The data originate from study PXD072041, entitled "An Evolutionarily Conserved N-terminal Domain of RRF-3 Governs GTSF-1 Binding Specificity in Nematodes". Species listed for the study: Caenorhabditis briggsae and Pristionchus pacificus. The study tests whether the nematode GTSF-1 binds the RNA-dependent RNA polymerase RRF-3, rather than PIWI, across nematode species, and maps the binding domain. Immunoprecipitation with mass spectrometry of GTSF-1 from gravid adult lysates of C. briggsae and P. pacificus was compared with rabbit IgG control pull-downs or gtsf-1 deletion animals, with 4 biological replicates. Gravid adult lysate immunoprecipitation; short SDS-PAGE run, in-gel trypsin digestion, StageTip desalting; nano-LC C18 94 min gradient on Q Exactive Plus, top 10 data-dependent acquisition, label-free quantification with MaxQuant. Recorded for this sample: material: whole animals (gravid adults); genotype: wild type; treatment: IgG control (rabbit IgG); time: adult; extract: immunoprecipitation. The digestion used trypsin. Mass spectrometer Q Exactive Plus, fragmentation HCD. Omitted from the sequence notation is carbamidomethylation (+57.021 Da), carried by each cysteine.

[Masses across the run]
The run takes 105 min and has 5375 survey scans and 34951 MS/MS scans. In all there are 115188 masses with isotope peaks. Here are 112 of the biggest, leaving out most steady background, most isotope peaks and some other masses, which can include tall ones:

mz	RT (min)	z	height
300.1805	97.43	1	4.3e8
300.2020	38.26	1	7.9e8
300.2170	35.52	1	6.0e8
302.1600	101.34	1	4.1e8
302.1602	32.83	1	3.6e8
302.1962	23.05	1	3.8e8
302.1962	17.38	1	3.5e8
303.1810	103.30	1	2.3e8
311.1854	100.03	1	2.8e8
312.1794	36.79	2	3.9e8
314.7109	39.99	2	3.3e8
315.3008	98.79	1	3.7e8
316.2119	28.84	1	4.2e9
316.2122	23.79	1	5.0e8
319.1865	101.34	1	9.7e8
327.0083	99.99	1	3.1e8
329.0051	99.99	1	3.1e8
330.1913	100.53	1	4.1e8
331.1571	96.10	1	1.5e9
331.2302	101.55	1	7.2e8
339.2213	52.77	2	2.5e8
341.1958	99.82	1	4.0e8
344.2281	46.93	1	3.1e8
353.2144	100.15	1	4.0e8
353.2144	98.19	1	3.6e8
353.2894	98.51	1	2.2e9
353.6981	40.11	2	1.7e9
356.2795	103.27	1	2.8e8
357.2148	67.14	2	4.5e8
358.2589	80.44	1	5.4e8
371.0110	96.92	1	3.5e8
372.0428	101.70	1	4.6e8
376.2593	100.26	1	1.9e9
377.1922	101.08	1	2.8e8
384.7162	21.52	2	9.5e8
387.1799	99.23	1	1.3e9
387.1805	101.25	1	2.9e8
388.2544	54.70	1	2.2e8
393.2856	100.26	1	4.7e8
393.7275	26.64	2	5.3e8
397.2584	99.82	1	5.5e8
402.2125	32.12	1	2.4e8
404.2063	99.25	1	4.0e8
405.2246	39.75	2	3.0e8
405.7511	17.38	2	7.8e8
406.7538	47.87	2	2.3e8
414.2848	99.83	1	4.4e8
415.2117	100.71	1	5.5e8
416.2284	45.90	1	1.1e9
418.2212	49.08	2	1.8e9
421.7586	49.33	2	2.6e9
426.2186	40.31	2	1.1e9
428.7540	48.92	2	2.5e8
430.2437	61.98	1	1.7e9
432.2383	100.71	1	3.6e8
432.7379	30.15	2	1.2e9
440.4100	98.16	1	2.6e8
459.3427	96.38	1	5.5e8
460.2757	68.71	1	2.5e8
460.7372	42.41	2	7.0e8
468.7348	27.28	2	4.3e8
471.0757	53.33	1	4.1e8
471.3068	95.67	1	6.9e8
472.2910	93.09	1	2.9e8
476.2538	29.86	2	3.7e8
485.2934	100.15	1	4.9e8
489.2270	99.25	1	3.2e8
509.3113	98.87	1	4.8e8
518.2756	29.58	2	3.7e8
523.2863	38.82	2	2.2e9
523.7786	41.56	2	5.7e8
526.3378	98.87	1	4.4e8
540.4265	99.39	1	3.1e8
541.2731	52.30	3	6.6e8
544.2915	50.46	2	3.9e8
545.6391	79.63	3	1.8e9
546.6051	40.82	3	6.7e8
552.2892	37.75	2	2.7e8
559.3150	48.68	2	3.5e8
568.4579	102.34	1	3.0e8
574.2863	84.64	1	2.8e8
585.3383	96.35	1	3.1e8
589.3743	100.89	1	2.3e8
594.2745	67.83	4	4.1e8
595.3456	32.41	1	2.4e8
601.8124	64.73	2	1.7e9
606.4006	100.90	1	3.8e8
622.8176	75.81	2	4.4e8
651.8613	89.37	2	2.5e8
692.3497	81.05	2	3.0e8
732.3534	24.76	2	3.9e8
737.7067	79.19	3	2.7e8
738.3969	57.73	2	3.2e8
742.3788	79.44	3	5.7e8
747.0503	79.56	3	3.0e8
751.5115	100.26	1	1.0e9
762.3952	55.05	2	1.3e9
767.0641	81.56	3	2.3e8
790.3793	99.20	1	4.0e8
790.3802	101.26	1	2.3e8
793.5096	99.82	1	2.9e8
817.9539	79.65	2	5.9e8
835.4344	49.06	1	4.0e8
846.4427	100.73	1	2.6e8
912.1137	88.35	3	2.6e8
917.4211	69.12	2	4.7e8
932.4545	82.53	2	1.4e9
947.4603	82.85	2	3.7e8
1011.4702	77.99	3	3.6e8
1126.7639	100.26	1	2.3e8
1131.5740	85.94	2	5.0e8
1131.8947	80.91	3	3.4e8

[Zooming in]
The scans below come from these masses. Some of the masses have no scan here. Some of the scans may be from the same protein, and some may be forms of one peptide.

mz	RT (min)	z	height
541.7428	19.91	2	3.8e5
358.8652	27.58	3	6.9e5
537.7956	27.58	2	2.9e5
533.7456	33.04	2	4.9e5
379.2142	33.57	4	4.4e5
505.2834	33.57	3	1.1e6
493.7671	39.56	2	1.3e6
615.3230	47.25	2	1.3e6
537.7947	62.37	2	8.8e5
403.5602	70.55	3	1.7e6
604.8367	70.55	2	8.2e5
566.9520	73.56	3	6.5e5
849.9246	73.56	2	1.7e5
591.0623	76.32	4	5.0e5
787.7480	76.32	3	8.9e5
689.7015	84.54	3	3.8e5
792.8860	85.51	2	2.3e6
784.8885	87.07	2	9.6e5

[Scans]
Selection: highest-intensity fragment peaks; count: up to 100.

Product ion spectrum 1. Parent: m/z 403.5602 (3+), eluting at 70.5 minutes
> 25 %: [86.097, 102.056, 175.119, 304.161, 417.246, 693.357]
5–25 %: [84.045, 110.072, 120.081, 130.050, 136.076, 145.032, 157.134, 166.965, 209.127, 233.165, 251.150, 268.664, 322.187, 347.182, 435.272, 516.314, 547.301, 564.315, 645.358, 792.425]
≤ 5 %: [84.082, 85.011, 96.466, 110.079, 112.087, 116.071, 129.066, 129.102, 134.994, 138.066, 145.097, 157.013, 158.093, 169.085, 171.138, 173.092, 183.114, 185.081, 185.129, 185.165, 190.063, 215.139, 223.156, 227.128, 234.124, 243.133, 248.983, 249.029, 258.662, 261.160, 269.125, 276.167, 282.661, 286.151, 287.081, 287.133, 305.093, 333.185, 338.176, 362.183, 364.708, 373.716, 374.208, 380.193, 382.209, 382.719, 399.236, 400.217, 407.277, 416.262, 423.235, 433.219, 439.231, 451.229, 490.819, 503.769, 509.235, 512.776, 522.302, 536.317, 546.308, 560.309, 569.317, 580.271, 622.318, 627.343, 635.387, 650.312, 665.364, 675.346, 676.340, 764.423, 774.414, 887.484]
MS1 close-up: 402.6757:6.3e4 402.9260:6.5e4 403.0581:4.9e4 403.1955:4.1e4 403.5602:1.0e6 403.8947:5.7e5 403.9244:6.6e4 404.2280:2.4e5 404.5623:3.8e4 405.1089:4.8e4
First choice: ALHLEEVLER
Assignment confidence: 99%
Annotated peaks: {"y1 +R": 175.119, "y2 +E": 304.161, "y3 +L": 417.246, "y3++": 209.127, "y4 +V": 516.314, "y4++": 258.662, "y5 +E": 645.358, "y7 +LE": 887.484, "y8++ +H": 512.776, "y9++ +L": 569.317, "b2 +AL": 185.129, "b3 +H": 322.187, "b4 +L": 435.272, "b5 +E": 564.315, "b5++": 282.661, "b6 +E": 693.357, "b6++": 347.182, "b7 +V": 792.425, "y1-NH3": 158.093, "y2-H2O": 286.151, "y2-NH3": 287.133, "y3-H2O": 399.236, "y3-NH3": 400.217, "y5-H2O": 627.343, "y8-H2O++": 503.769, "y9-H2O++": 560.309, "b5-H2O": 546.308, "b6-H2O": 675.346, "b6-H2O++": 338.176, "a2": 157.134, "a4": 407.277, "a5": 536.317, "a6": 665.364, "internal-LE-CO": 215.139, "internal-LH-CO": 223.156, "internal-LE": 243.133, "internal-LH": 251.150, "internal-HLE-H2O": 362.183, "internal-HLE": 380.193, "internal-HLEE": 509.235, "imm E-H2O": 84.045, "imm L/I": 86.097, "imm E": 102.056, "imm H": 110.072, "imm R-NH3": 112.087}

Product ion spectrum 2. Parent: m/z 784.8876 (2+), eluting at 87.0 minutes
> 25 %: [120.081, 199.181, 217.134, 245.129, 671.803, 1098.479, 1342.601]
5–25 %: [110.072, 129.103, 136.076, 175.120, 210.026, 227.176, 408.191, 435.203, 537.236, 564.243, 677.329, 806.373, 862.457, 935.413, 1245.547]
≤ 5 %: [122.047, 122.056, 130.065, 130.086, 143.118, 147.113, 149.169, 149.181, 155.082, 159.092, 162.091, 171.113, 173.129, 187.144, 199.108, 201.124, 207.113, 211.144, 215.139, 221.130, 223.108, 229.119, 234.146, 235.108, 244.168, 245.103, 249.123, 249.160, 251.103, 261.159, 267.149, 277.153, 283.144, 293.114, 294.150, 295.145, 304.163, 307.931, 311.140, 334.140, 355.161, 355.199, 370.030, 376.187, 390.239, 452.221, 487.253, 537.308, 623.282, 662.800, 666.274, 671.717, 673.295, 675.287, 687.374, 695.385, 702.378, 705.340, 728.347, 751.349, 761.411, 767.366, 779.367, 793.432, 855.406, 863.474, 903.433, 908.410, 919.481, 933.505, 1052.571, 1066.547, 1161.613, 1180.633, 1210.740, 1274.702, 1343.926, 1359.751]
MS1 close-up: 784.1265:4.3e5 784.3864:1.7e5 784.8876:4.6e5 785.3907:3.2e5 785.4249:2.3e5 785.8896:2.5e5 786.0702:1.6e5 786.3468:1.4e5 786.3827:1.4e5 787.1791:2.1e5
First choice: IIPFYEELEMER
Assignment confidence: 99%
Annotated peaks: {"y1 +R": 175.120, "y2 +E": 304.163, "y3 +M": 435.203, "y4 +E": 564.243, "y5 +L": 677.329, "y6 +E": 806.373, "y7 +E": 935.413, "y8 +Y": 1098.479, "y9 +F": 1245.547, "y9++": 623.282, "y10 +P": 1342.601, "y10++": 671.803, "y11++ +I": 728.347, "b2 +II": 227.176, "y10-H2O++": 662.800, "a2": 199.181, "internal-IP": 211.144, "internal-PF-CO": 217.134, "internal-PF": 245.129, "internal-FY-CO": 283.144, "internal-YE": 293.114, "internal-FY": 311.140, "internal-PFY": 408.191, "internal-PFYE": 537.236, "internal-PFYEE": 666.274, "internal-PFYEEL": 779.367, "imm F": 120.081, "imm Y": 136.076}

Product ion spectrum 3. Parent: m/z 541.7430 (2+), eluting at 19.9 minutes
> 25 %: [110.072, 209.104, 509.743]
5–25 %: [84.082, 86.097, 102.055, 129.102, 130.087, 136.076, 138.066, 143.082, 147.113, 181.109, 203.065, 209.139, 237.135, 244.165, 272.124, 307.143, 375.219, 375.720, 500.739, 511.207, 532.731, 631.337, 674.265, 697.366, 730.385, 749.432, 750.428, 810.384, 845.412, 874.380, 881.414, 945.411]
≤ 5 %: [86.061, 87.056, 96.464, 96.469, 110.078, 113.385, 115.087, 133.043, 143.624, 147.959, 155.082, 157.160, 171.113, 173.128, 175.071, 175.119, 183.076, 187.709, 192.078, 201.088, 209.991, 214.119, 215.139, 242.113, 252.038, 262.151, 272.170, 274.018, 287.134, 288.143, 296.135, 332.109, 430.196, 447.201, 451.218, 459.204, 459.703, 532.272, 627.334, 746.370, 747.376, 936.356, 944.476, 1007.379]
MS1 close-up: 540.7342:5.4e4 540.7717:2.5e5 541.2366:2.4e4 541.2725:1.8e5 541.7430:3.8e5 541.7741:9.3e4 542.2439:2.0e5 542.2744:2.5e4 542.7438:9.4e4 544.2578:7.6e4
First choice: HASIYGM[Oxidation]CK
Assignment confidence: 99%
Annotated peaks: {"y1 +K": 147.113, "y2 +C": 307.143, "y5 +YGM[Oxidation]": 674.265, "y7 +SI": 874.380, "y8 +A": 945.411, "b2 +HA": 209.104, "b3 +S": 296.135, "y1-H2O": 129.102, "y1-NH3": 130.087, "y4-CH4SO": 447.201, "y7-CH4SO": 810.384, "y8-CH4SO": 881.414, "a2": 181.109, "prec-CH4SO++": 509.743, "prec-H2O++": 532.731, "imm K-NH3": 84.082, "imm L/I": 86.097, "imm H": 110.072, "imm C(cam)": 133.043, "imm Y": 136.076}

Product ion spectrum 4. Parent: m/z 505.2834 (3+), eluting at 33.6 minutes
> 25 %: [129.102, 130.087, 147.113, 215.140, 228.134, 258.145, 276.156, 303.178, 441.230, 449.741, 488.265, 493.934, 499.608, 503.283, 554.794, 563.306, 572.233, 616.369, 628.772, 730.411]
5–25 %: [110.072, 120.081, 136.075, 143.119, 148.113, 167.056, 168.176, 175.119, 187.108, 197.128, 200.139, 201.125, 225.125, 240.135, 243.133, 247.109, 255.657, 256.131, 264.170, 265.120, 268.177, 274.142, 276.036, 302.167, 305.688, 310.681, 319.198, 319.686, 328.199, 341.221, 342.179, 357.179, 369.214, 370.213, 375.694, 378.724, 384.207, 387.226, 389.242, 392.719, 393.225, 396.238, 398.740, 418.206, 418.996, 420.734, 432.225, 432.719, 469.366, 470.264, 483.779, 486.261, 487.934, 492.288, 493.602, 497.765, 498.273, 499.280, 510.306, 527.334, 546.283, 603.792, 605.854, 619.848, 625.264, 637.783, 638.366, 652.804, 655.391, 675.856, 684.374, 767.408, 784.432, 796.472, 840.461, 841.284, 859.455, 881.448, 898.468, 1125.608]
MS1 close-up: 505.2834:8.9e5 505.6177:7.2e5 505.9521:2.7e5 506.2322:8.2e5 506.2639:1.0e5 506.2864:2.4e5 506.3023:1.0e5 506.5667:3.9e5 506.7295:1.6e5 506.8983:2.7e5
First choice: KRLEQENINIEK
Assignment confidence: 99%
Annotated peaks: {"y1 +K": 147.113, "y2 +E": 276.156, "y3 +I": 389.242, "y4 +N": 503.283, "y5 +I": 616.369, "y6 +N": 730.411, "y7 +E": 859.455, "b4": 527.334, "b4++": 264.170, "b5 +Q": 655.391, "b5++": 328.199, "b6 +E": 784.432, "b6++": 392.719, "b7 +N": 898.468, "b7++": 449.741, "b9 +IN": 1125.608, "b9++": 563.306, "b10++ +I": 619.848, "b11++ +E": 684.374, "y1-H2O": 129.102, "y1-NH3": 130.087, "y2-H2O": 258.145, "y4-NH3": 486.261, "b2-NH3": 268.177, "b4-NH3": 510.306, "b4-NH3++": 255.657, "b5-NH3": 638.366, "b5-H2O++": 319.198, "b5-NH3++": 319.686, "b6-NH3": 767.408, "b6-NH3++": 384.207, "b7-NH3": 881.448, "b7-NH3++": 441.230, "b8-NH3++": 497.765, "b9-NH3++": 554.794, "b11-NH3++": 675.856, "prec-H2O+++": 499.280, "prec-NH3+++": 499.608, "internal-NI-CO": 200.139, "internal-LE-CO": 215.140, "internal-LE-H2O": 225.125, "internal-NI": 228.134, "internal-LE": 243.133, "internal-INI": 341.221, "internal-NIN": 342.179, "internal-ENI": 357.179, "internal-INIE": 470.264}

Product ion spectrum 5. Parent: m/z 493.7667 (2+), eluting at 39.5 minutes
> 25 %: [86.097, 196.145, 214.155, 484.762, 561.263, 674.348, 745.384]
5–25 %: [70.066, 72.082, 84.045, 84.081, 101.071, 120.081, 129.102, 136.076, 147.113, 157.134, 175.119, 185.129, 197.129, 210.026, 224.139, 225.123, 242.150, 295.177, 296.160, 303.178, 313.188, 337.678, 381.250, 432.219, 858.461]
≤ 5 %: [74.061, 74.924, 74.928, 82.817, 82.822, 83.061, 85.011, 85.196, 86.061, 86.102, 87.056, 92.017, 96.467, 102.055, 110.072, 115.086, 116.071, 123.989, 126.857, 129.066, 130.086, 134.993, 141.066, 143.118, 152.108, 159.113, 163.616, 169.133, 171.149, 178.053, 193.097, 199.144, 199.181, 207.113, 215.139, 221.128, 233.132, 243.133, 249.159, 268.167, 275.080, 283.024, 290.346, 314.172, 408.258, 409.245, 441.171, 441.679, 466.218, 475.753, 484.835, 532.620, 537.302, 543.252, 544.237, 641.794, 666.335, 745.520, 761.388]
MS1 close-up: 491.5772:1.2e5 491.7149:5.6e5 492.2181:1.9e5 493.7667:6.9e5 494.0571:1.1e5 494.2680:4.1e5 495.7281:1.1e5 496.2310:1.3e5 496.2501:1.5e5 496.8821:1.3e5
First choice: QLALEEQR
Assignment confidence: 99%
Annotated peaks: {"y1 +R": 175.119, "y2 +Q": 303.178, "y3 +E": 432.219, "y4 +E": 561.263, "y5 +L": 674.348, "y5++": 337.678, "y6 +A": 745.384, "y7 +L": 858.461, "b2 +QL": 242.150, "b3 +A": 313.188, "y4-H2O": 543.252, "y4-NH3": 544.237, "b2-H2O": 224.139, "b2-NH3": 225.123, "b3-H2O": 295.177, "b3-NH3": 296.160, "b4-H2O": 408.258, "b4-NH3": 409.245, "b5-H2O": 537.302, "a1": 101.071, "a2": 214.155, "prec-H2O++": 484.762, "internal-LA-CO": 157.134, "internal-LA": 185.129, "internal-LE-CO": 215.139, "internal-LE": 243.133, "internal-ALE": 314.172, "imm E-H2O": 84.045, "imm L/I": 86.097, "imm E": 102.055}

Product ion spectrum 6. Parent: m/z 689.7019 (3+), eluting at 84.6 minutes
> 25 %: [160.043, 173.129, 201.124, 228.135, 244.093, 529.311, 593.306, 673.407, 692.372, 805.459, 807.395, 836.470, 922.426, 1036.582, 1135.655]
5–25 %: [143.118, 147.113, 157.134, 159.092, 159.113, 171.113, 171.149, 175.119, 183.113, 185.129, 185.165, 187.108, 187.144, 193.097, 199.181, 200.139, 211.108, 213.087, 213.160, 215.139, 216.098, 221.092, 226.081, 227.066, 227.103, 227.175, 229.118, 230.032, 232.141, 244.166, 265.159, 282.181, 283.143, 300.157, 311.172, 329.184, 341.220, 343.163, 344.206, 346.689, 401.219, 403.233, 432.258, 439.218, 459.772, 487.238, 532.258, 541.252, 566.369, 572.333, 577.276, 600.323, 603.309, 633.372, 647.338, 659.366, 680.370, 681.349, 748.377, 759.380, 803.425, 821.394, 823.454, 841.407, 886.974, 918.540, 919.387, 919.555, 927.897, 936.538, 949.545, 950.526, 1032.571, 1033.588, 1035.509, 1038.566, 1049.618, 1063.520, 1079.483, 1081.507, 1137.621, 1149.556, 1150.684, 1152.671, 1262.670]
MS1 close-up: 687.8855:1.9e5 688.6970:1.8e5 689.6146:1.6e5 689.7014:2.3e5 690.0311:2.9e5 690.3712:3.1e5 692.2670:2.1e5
First choice: VHDIQVLLNLDDYPASVR
Assignment confidence: 99%
Annotated peaks: {"y1 +R": 175.119, "y4 +ASV": 432.258, "y5 +P": 529.311, "y5++": 265.159, "y7 +DY": 807.395, "y8 +D": 922.426, "y9 +L": 1035.509, "y10 +N": 1149.556, "b5": 593.306, "b6 +V": 692.372, "b6++": 346.689, "b7 +L": 805.459, "b7++": 403.233, "b8 +L": 918.540, "b8++": 459.772, "b9 +N": 1032.571, "internal-IQV": 341.220, "internal-NLD": 343.163}

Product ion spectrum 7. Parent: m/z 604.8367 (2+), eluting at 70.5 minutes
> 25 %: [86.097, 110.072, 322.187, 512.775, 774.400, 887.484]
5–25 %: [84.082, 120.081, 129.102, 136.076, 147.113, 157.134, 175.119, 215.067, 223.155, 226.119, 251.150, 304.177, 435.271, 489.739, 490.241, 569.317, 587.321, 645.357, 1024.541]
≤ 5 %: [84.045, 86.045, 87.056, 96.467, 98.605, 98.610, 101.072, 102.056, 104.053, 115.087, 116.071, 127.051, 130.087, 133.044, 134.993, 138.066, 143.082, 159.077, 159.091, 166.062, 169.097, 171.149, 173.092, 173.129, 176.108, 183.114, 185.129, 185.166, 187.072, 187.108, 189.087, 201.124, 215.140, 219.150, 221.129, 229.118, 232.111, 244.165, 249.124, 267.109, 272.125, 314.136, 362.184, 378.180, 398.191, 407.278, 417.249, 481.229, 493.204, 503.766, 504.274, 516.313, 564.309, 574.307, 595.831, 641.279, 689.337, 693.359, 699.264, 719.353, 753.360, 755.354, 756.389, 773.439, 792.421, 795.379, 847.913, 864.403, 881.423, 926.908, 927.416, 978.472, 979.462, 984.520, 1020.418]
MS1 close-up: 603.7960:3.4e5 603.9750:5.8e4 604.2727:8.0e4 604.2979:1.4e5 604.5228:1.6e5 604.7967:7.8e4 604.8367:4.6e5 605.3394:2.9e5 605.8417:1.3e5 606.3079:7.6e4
The same neutral mass as scan 1, at another charge and at about the same time. Shared peaks include that scan's b7, y1, y3, y4, y5, y7, y8++ and y9++.
First choice: ALHLEEVLER
Assignment confidence: 99%
Annotated peaks: {"y1 +R": 175.119, "y3 +LE": 417.249, "y4 +V": 516.313, "y5 +E": 645.357, "y6 +E": 774.400, "y7 +L": 887.484, "y8 +H": 1024.541, "y8++": 512.775, "y9++ +L": 569.317, "b2 +AL": 185.129, "b3 +H": 322.187, "b4 +L": 435.271, "b5 +E": 564.309, "b6 +E": 693.359, "b7 +V": 792.421, "y6-H2O": 756.389, "y8-H2O++": 503.766, "b3-H2O": 304.177, "a2": 157.134, "a4": 407.278, "prec-H2O++": 595.831, "internal-LH-CO": 223.155, "internal-LH": 251.150, "imm E-H2O": 84.045, "imm L/I": 86.097, "imm E": 102.056, "imm H": 110.072}
Probable co-eluting peptide: LDPQLFDACK (2+), giving y1 147.113, b2 229.118, y3 378.180, y4 493.204, y6 753.360, y7 881.423, y8 978.472

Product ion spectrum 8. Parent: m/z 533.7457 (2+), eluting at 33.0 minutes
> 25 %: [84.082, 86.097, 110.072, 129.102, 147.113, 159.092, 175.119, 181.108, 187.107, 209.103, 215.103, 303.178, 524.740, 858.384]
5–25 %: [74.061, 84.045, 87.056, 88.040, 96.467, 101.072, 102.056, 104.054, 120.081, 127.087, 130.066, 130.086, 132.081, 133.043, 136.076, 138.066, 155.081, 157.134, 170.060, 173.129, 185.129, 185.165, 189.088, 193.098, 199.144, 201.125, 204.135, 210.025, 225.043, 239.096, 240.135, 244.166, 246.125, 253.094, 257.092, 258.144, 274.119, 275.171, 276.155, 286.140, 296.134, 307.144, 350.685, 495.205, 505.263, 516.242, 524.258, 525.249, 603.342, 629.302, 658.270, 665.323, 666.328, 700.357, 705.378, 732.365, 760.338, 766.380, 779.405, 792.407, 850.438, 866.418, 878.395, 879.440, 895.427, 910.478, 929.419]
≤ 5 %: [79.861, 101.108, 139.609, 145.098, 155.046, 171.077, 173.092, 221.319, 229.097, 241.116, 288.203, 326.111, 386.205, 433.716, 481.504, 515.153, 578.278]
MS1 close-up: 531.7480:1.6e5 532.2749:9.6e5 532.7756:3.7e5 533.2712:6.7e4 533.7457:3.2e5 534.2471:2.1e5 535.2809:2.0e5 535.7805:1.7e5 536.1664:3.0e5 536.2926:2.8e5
Relative to scan 3, this peptide measures about 15.99 Da lighter. The peaks in common include scan 3's b2, b3, y1 and y2. Shifted by that mass: scan 3's y5 to 658.270, y7 to 858.384, y8 to 929.419.
First choice: HASIYGMCK
Assignment confidence: 99%
Annotated peaks: {"y1 +K": 147.113, "y2 +C": 307.144, "y4 +GM": 495.205, "y5 +Y": 658.270, "y7 +SI": 858.384, "y8 +A": 929.419, "b2 +HA": 209.103, "b3 +S": 296.134, "b6 +IYG": 629.302, "b7 +M": 760.338, "y1-H2O": 129.102, "y1-NH3": 130.086, "a2": 181.108, "prec-H2O++": 524.740, "imm K-NH3": 84.082, "imm L/I": 86.097, "imm K": 101.108, "imm M": 104.054, "imm H": 110.072, "imm C(cam)": 133.043, "imm Y": 136.076}
Probable co-eluting peptide: WSSTVTEQK (2+), giving b2 274.119, y2 275.171, y4 505.263, y6 705.378, y7 792.407, y8 879.440

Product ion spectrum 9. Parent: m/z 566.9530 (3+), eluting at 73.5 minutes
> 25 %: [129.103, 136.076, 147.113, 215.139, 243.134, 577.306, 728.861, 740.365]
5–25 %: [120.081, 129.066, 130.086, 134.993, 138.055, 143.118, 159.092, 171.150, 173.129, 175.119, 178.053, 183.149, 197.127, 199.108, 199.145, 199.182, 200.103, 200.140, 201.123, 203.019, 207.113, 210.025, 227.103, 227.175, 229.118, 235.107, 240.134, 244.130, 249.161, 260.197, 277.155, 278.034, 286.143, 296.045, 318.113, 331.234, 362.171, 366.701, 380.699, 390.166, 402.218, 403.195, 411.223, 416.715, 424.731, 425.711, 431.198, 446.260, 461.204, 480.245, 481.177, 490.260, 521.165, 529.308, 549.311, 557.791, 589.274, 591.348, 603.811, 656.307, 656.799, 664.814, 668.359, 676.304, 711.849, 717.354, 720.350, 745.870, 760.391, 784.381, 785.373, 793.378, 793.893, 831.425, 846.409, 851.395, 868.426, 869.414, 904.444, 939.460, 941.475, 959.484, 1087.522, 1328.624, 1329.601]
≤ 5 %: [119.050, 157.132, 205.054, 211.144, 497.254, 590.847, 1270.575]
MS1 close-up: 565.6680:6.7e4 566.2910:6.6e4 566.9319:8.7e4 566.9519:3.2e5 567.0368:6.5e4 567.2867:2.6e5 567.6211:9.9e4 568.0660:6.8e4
First choice: IEKPEYAQYMDAIK
Assignment confidence: 99%
Annotated peaks: {"y1 +K": 147.113, "y2 +I": 260.197, "y3 +A": 331.234, "y4 +D": 446.260, "y5 +M": 577.306, "y6 +Y": 740.365, "y7 +Q": 868.426, "y8 +A": 939.460, "y11 +PEY": 1328.624, "y11++": 664.814, "y12++ +K": 728.861, "y13++ +E": 793.378, "b2 +IE": 243.134, "b6": 760.391, "b6++": 380.699, "b7 +A": 831.425, "b8 +Q": 959.484, "b8++": 480.245, "y1-H2O": 129.103, "y1-NH3": 130.086, "y6-NH3++": 362.171, "y7-NH3": 851.395, "y7-H2O++": 425.711, "y11-NH3++": 656.307, "y12-NH3++": 720.350, "y13-H2O++": 784.381, "b8-H2O": 941.475, "b11-NH3++": 676.304, "a2": 215.139, "internal-PE-CO": 199.108, "internal-AQ": 200.103, "internal-YA-CO": 207.113, "internal-PE": 227.103, "internal-YA": 235.107, "internal-MDA": 318.113, "internal-PEY": 390.166, "internal-MDAI": 431.198, "internal-PEYA": 461.204, "internal-YMDA": 481.177, "imm Y": 136.076}

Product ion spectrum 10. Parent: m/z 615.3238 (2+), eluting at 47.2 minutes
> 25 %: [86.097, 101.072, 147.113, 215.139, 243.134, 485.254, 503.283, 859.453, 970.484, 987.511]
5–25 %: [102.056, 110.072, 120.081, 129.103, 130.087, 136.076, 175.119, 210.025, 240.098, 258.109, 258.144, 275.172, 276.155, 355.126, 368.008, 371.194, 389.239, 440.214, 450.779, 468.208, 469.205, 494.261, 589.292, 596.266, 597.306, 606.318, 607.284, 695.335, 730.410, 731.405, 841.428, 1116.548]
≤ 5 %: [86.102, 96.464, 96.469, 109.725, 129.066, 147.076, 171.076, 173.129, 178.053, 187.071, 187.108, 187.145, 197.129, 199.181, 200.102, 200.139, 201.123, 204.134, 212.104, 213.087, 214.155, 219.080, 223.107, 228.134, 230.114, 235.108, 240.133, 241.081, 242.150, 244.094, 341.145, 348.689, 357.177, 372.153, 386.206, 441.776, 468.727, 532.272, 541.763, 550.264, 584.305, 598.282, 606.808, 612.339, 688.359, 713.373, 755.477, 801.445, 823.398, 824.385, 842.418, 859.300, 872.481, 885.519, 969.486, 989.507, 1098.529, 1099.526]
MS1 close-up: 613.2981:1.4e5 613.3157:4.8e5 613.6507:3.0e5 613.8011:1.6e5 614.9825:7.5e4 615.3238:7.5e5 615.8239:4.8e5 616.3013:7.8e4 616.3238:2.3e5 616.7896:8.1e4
Relative to scan 4, the neutral mass is about 284.20 Da lighter. The peaks in common include scan 4's y1, y2, y3, y4, y6 and y7. Shifted by that mass: that scan's b4 to 243.134 (b2 here), b5 to 371.194 (b3 here).
First choice: LEQENINIEK
Assignment confidence: 99%
Annotated peaks: {"y1 +K": 147.113, "y2 +E": 276.155, "y3 +I": 389.239, "y4 +N": 503.283, "y6 +NI": 730.410, "y7 +E": 859.453, "y8 +Q": 987.511, "y8++": 494.261, "y9 +E": 1116.548, "b2 +LE": 243.134, "b3 +Q": 371.194, "y1-H2O": 129.103, "y1-NH3": 130.087, "y2-H2O": 258.144, "y7-NH3": 842.418, "y8-NH3": 970.484, "y8-H2O++": 485.254, "y9-NH3": 1099.526, "y9-NH3++": 550.264, "b5-H2O": 596.266, "b7-H2O": 823.398, "b7-NH3": 824.385, "a2": 215.139, "prec-H2O++": 606.318, "prec-NH3++": 606.808, "internal-NI-CO": 200.139, "internal-NI": 228.134, "internal-EQ-CO": 230.114, "internal-EQ-H2O": 240.098, "internal-EN": 244.094, "internal-EQ": 258.109, "internal-ENI": 357.177, "internal-QEN": 372.153, "imm L/I": 86.097, "imm Q": 101.072, "imm E": 102.056}

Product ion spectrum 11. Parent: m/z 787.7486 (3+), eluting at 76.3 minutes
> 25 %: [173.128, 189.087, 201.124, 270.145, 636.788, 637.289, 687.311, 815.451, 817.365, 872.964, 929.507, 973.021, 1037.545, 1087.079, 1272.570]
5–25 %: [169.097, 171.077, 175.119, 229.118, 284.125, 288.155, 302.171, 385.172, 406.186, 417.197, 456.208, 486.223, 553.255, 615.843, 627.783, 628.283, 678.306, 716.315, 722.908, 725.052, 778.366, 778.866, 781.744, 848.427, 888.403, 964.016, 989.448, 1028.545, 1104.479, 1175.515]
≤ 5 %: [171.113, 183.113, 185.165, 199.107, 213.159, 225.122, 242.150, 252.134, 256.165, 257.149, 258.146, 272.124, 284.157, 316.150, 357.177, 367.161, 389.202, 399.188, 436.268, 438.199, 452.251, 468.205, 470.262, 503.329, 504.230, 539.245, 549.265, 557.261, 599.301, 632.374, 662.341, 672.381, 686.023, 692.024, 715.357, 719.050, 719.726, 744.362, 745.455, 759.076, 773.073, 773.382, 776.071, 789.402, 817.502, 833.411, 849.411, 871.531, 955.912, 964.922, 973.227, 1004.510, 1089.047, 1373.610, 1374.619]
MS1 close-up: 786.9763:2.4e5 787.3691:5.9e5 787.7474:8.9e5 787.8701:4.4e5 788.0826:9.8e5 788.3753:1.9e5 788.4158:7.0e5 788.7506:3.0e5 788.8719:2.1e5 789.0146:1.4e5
First choice: STVESLDGQTLREEALETVKR
Assignment confidence: 99%
Annotated peaks: {"y1 +R": 175.119, "y4 +TVK": 503.329, "y5 +E": 632.374, "y6 +L": 745.455, "y10++": 615.843, "y11++ +L": 672.381, "y12++ +T": 722.908, "y14++ +GQ": 815.451, "y15++ +D": 872.964, "y16++ +L": 929.507, "y17++ +S": 973.021, "y18++ +E": 1037.545, "y19++ +V": 1087.079, "y19+++": 725.052, "b2 +ST": 189.087, "b3 +V": 288.155, "b4 +E": 417.197, "b5 +S": 504.230, "b14++": 773.382, "y17-H2O++": 964.016, "y18-H2O++": 1028.545, "b2-H2O": 171.077, "b3-H2O": 270.145, "b4-H2O": 399.188, "b5-H2O": 486.223, "b6-H2O": 599.301, "a4": 389.202, "prec-H2O+++": 781.744, "internal-TV-CO": 173.128, "internal-TV-H2O": 183.113, "internal-TV": 201.124, "internal-VE": 229.118, "internal-VES": 316.150}

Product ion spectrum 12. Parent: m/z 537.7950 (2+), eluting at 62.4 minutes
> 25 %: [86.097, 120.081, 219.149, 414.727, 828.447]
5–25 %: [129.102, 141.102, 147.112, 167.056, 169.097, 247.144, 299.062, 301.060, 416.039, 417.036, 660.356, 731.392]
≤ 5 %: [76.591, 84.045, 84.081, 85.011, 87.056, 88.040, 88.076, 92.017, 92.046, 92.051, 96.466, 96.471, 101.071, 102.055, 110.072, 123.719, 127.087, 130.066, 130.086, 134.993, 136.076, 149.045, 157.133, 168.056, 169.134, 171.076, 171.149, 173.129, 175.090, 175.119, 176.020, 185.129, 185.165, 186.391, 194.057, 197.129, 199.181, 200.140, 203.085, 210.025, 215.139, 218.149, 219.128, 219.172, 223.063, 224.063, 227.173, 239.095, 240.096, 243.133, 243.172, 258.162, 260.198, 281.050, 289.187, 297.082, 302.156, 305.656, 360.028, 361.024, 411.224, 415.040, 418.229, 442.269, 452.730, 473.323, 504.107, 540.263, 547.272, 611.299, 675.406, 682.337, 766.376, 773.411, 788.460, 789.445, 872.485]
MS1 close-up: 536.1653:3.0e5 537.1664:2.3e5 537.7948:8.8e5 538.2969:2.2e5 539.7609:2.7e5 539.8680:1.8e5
First choice: FVPALEEAAK
Assignment confidence: 99%
Annotated peaks: {"y1 +K": 147.112, "y2 +A": 218.149, "y3 +A": 289.187, "y4 +E": 418.229, "y5 +E": 547.272, "y6 +L": 660.356, "y7 +A": 731.392, "y8 +P": 828.447, "y8++": 414.727, "b2 +FV": 247.144, "y1-H2O": 129.102, "y1-NH3": 130.086, "y2-H2O": 200.140, "a2": 219.149, "internal-PA-CO": 141.102, "internal-AL-CO": 157.133, "internal-PA": 169.097, "internal-VP-CO": 169.134, "internal-AL": 185.129, "internal-VP": 197.129, "internal-LE-CO": 215.139, "internal-LE": 243.133, "internal-PALE": 411.224, "internal-PALEE": 540.263, "internal-PALEEA": 611.299, "imm E-H2O": 84.045, "imm K-NH3": 84.081, "imm L/I": 86.097, "imm E": 102.055, "imm F": 120.081}

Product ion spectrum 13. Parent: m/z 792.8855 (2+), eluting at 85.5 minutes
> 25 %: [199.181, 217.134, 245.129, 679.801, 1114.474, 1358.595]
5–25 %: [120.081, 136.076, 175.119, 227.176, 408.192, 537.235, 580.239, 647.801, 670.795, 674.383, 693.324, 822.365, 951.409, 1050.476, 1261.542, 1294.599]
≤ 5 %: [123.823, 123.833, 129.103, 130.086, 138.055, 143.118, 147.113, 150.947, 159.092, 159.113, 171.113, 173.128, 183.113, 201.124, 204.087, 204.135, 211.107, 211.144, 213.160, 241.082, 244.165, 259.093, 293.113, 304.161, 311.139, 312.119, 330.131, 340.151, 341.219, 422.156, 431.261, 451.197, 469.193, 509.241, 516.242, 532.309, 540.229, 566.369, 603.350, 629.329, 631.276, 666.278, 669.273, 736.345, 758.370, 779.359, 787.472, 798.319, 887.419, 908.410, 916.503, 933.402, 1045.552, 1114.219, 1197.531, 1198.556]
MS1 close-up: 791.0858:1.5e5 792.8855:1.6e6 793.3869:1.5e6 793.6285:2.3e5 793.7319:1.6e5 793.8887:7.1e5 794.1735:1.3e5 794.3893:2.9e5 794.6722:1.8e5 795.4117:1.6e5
Compared with scan 2, the neutral mass is about 16.00 Da heavier. Recurring here: scan 2's b2, y1 and y2. Moved by the same mass: scan 2's y3 to 451.197, y4 to 580.239, y5 to 693.324, y6 to 822.365, y7 to 951.409.
First choice: IIPFYEELEM[Oxidation]ER
Assignment confidence: 99%
Annotated peaks: {"y1 +R": 175.119, "y2 +E": 304.161, "y3 +M[Oxidation]": 451.197, "y4 +E": 580.239, "y5 +L": 693.324, "y6 +E": 822.365, "y7 +E": 951.409, "y8 +Y": 1114.474, "y9 +F": 1261.542, "y9++": 631.276, "y10 +P": 1358.595, "y10++": 679.801, "y11++ +I": 736.345, "b2 +II": 227.176, "y4-CH4SO": 516.242, "y5-CH4SO": 629.329, "y6-CH4SO": 758.370, "y7-H2O": 933.402, "y8-CH4SO": 1050.476, "y10-CH4SO": 1294.599, "y10-CH4SO++": 647.801, "y10-H2O++": 670.795, "a2": 199.181, "internal-IP": 211.144, "internal-PF-CO": 217.134, "internal-EE-H2O": 241.082, "internal-PF": 245.129, "internal-EE": 259.093, "internal-YE": 293.113, "internal-FY": 311.139, "internal-PFY": 408.192, "internal-YEE": 422.156, "internal-PFYE": 537.235, "internal-PFYEE": 666.278, "internal-PFYEEL": 779.359, "imm F": 120.081, "imm Y": 136.076}

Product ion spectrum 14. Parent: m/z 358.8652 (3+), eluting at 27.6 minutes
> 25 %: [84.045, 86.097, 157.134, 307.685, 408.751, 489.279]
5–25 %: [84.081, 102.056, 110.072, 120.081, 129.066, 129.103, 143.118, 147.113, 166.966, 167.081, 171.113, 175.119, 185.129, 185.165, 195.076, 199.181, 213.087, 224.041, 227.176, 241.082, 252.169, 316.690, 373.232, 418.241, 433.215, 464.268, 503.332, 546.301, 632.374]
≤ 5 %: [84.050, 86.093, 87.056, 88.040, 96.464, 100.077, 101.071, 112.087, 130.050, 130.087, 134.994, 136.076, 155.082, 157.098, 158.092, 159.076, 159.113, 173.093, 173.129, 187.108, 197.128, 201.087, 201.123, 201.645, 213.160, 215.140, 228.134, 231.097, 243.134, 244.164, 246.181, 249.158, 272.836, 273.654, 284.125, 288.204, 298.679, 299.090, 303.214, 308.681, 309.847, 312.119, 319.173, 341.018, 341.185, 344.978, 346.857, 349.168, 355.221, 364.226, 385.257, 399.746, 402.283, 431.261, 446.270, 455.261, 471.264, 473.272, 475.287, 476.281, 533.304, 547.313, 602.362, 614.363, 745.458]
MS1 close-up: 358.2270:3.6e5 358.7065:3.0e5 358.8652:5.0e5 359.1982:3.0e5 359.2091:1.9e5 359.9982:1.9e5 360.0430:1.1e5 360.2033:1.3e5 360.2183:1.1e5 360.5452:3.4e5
Relative to scan 11, the neutral mass is about 1286.65 Da lighter. Shared peaks include that scan's y1, y4, y5 and y6.
First choice: EEALETVKR
Assignment confidence: 99%
Annotated peaks: {"y1 +R": 175.119, "y2 +K": 303.214, "y3 +V": 402.283, "y3++": 201.645, "y4 +T": 503.332, "y4++": 252.169, "y5 +E": 632.374, "y5++": 316.690, "y6 +L": 745.458, "y6++": 373.232, "y6+++": 249.158, "y7++ +A": 408.751, "y7+++": 272.836, "y8++ +E": 473.272, "y1-NH3": 158.092, "y3-NH3": 385.257, "y5-H2O": 614.363, "y5-H2O++": 307.685, "y6-H2O++": 364.226, "y7-H2O++": 399.746, "y8-H2O++": 464.268, "b2-H2O": 241.082, "b3-H2O": 312.119, "a1": 102.056, "a2": 231.097, "internal-AL-CO": 157.134, "internal-EA-CO": 173.093, "internal-TV-CO": 173.129, "internal-AL": 185.129, "internal-EA": 201.087, "internal-TV": 201.123, "internal-LE-CO": 215.140, "internal-LE": 243.134, "imm E-H2O": 84.045, "imm K-NH3": 84.081, "imm L/I": 86.097, "imm R-NH3": 112.087}

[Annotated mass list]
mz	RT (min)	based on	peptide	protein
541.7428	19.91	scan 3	HASIYGM[Oxidation]CK	Eukaryotic translation initiation factor 3 subunit A (A0A8R1UWG4)
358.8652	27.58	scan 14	EEALETVKR	Eukaryotic translation initiation factor 3 subunit A (A0A8R1UWG4)
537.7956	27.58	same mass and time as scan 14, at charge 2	EEALETVKR	Eukaryotic translation initiation factor 3 subunit A (A0A8R1UWG4)
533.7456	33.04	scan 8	HASIYGMCK	Eukaryotic translation initiation factor 3 subunit A (A0A8R1UWG4)
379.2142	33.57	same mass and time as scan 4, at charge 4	KRLEQENINIEK	Eukaryotic translation initiation factor 3 subunit A (A0A8R1UWG4)
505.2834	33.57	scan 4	KRLEQENINIEK	Eukaryotic translation initiation factor 3 subunit A (A0A8R1UWG4)
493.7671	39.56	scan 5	QLALEEQR	Eukaryotic translation initiation factor 3 subunit A (A0A8R1UWG4)
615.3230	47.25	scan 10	LEQENINIEK	Eukaryotic translation initiation factor 3 subunit A (A0A8R1UWG4)
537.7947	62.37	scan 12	FVPALEEAAK	DNA helicase (A0A2A6BB42)
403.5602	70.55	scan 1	ALHLEEVLER	Eukaryotic translation initiation factor 3 subunit A (A0A8R1UWG4)
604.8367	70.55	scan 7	ALHLEEVLER	Eukaryotic translation initiation factor 3 subunit A (A0A8R1UWG4)
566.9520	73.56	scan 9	IEKPEYAQYMDAIK	Eukaryotic translation initiation factor 3 subunit A (A0A8R1UWG4)
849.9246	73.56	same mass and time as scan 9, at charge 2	IEKPEYAQYMDAIK	Eukaryotic translation initiation factor 3 subunit A (A0A8R1UWG4)
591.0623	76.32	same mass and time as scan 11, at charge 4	STVESLDGQTLREEALETVKR	Eukaryotic translation initiation factor 3 subunit A (A0A8R1UWG4)
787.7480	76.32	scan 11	STVESLDGQTLREEALETVKR	Eukaryotic translation initiation factor 3 subunit A (A0A8R1UWG4)
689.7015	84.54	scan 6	VHDIQVLLNLDDYPASVR	DNA helicase (A0A2A6BB42)
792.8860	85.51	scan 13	IIPFYEELEM[Oxidation]ER	Eukaryotic translation initiation factor 3 subunit A (A0A8R1UWG4)
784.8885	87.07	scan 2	IIPFYEELEMER	Eukaryotic translation initiation factor 3 subunit A (A0A8R1UWG4)

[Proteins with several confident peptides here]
- Scans 1, 2, 3, 4, 5, 7, 8, 9, 10, 11, 13 and 14: 9 peptides of Eukaryotic translation initiation factor 3 subunit A (WBGene00278182, A0A8R1UWG4, Pristionchus pacificus). These scans cover residues 420-433, 459-470, 539-568, 617-628, 708-717 and 833-840 of its 1134 residues.
- Scans 6 and 12: 2 peptides of DNA helicase (WBGene00109550, A0A2A6BB42, Pristionchus pacificus). These scans cover residues 95-104 and 121-138 of its 1536 residues.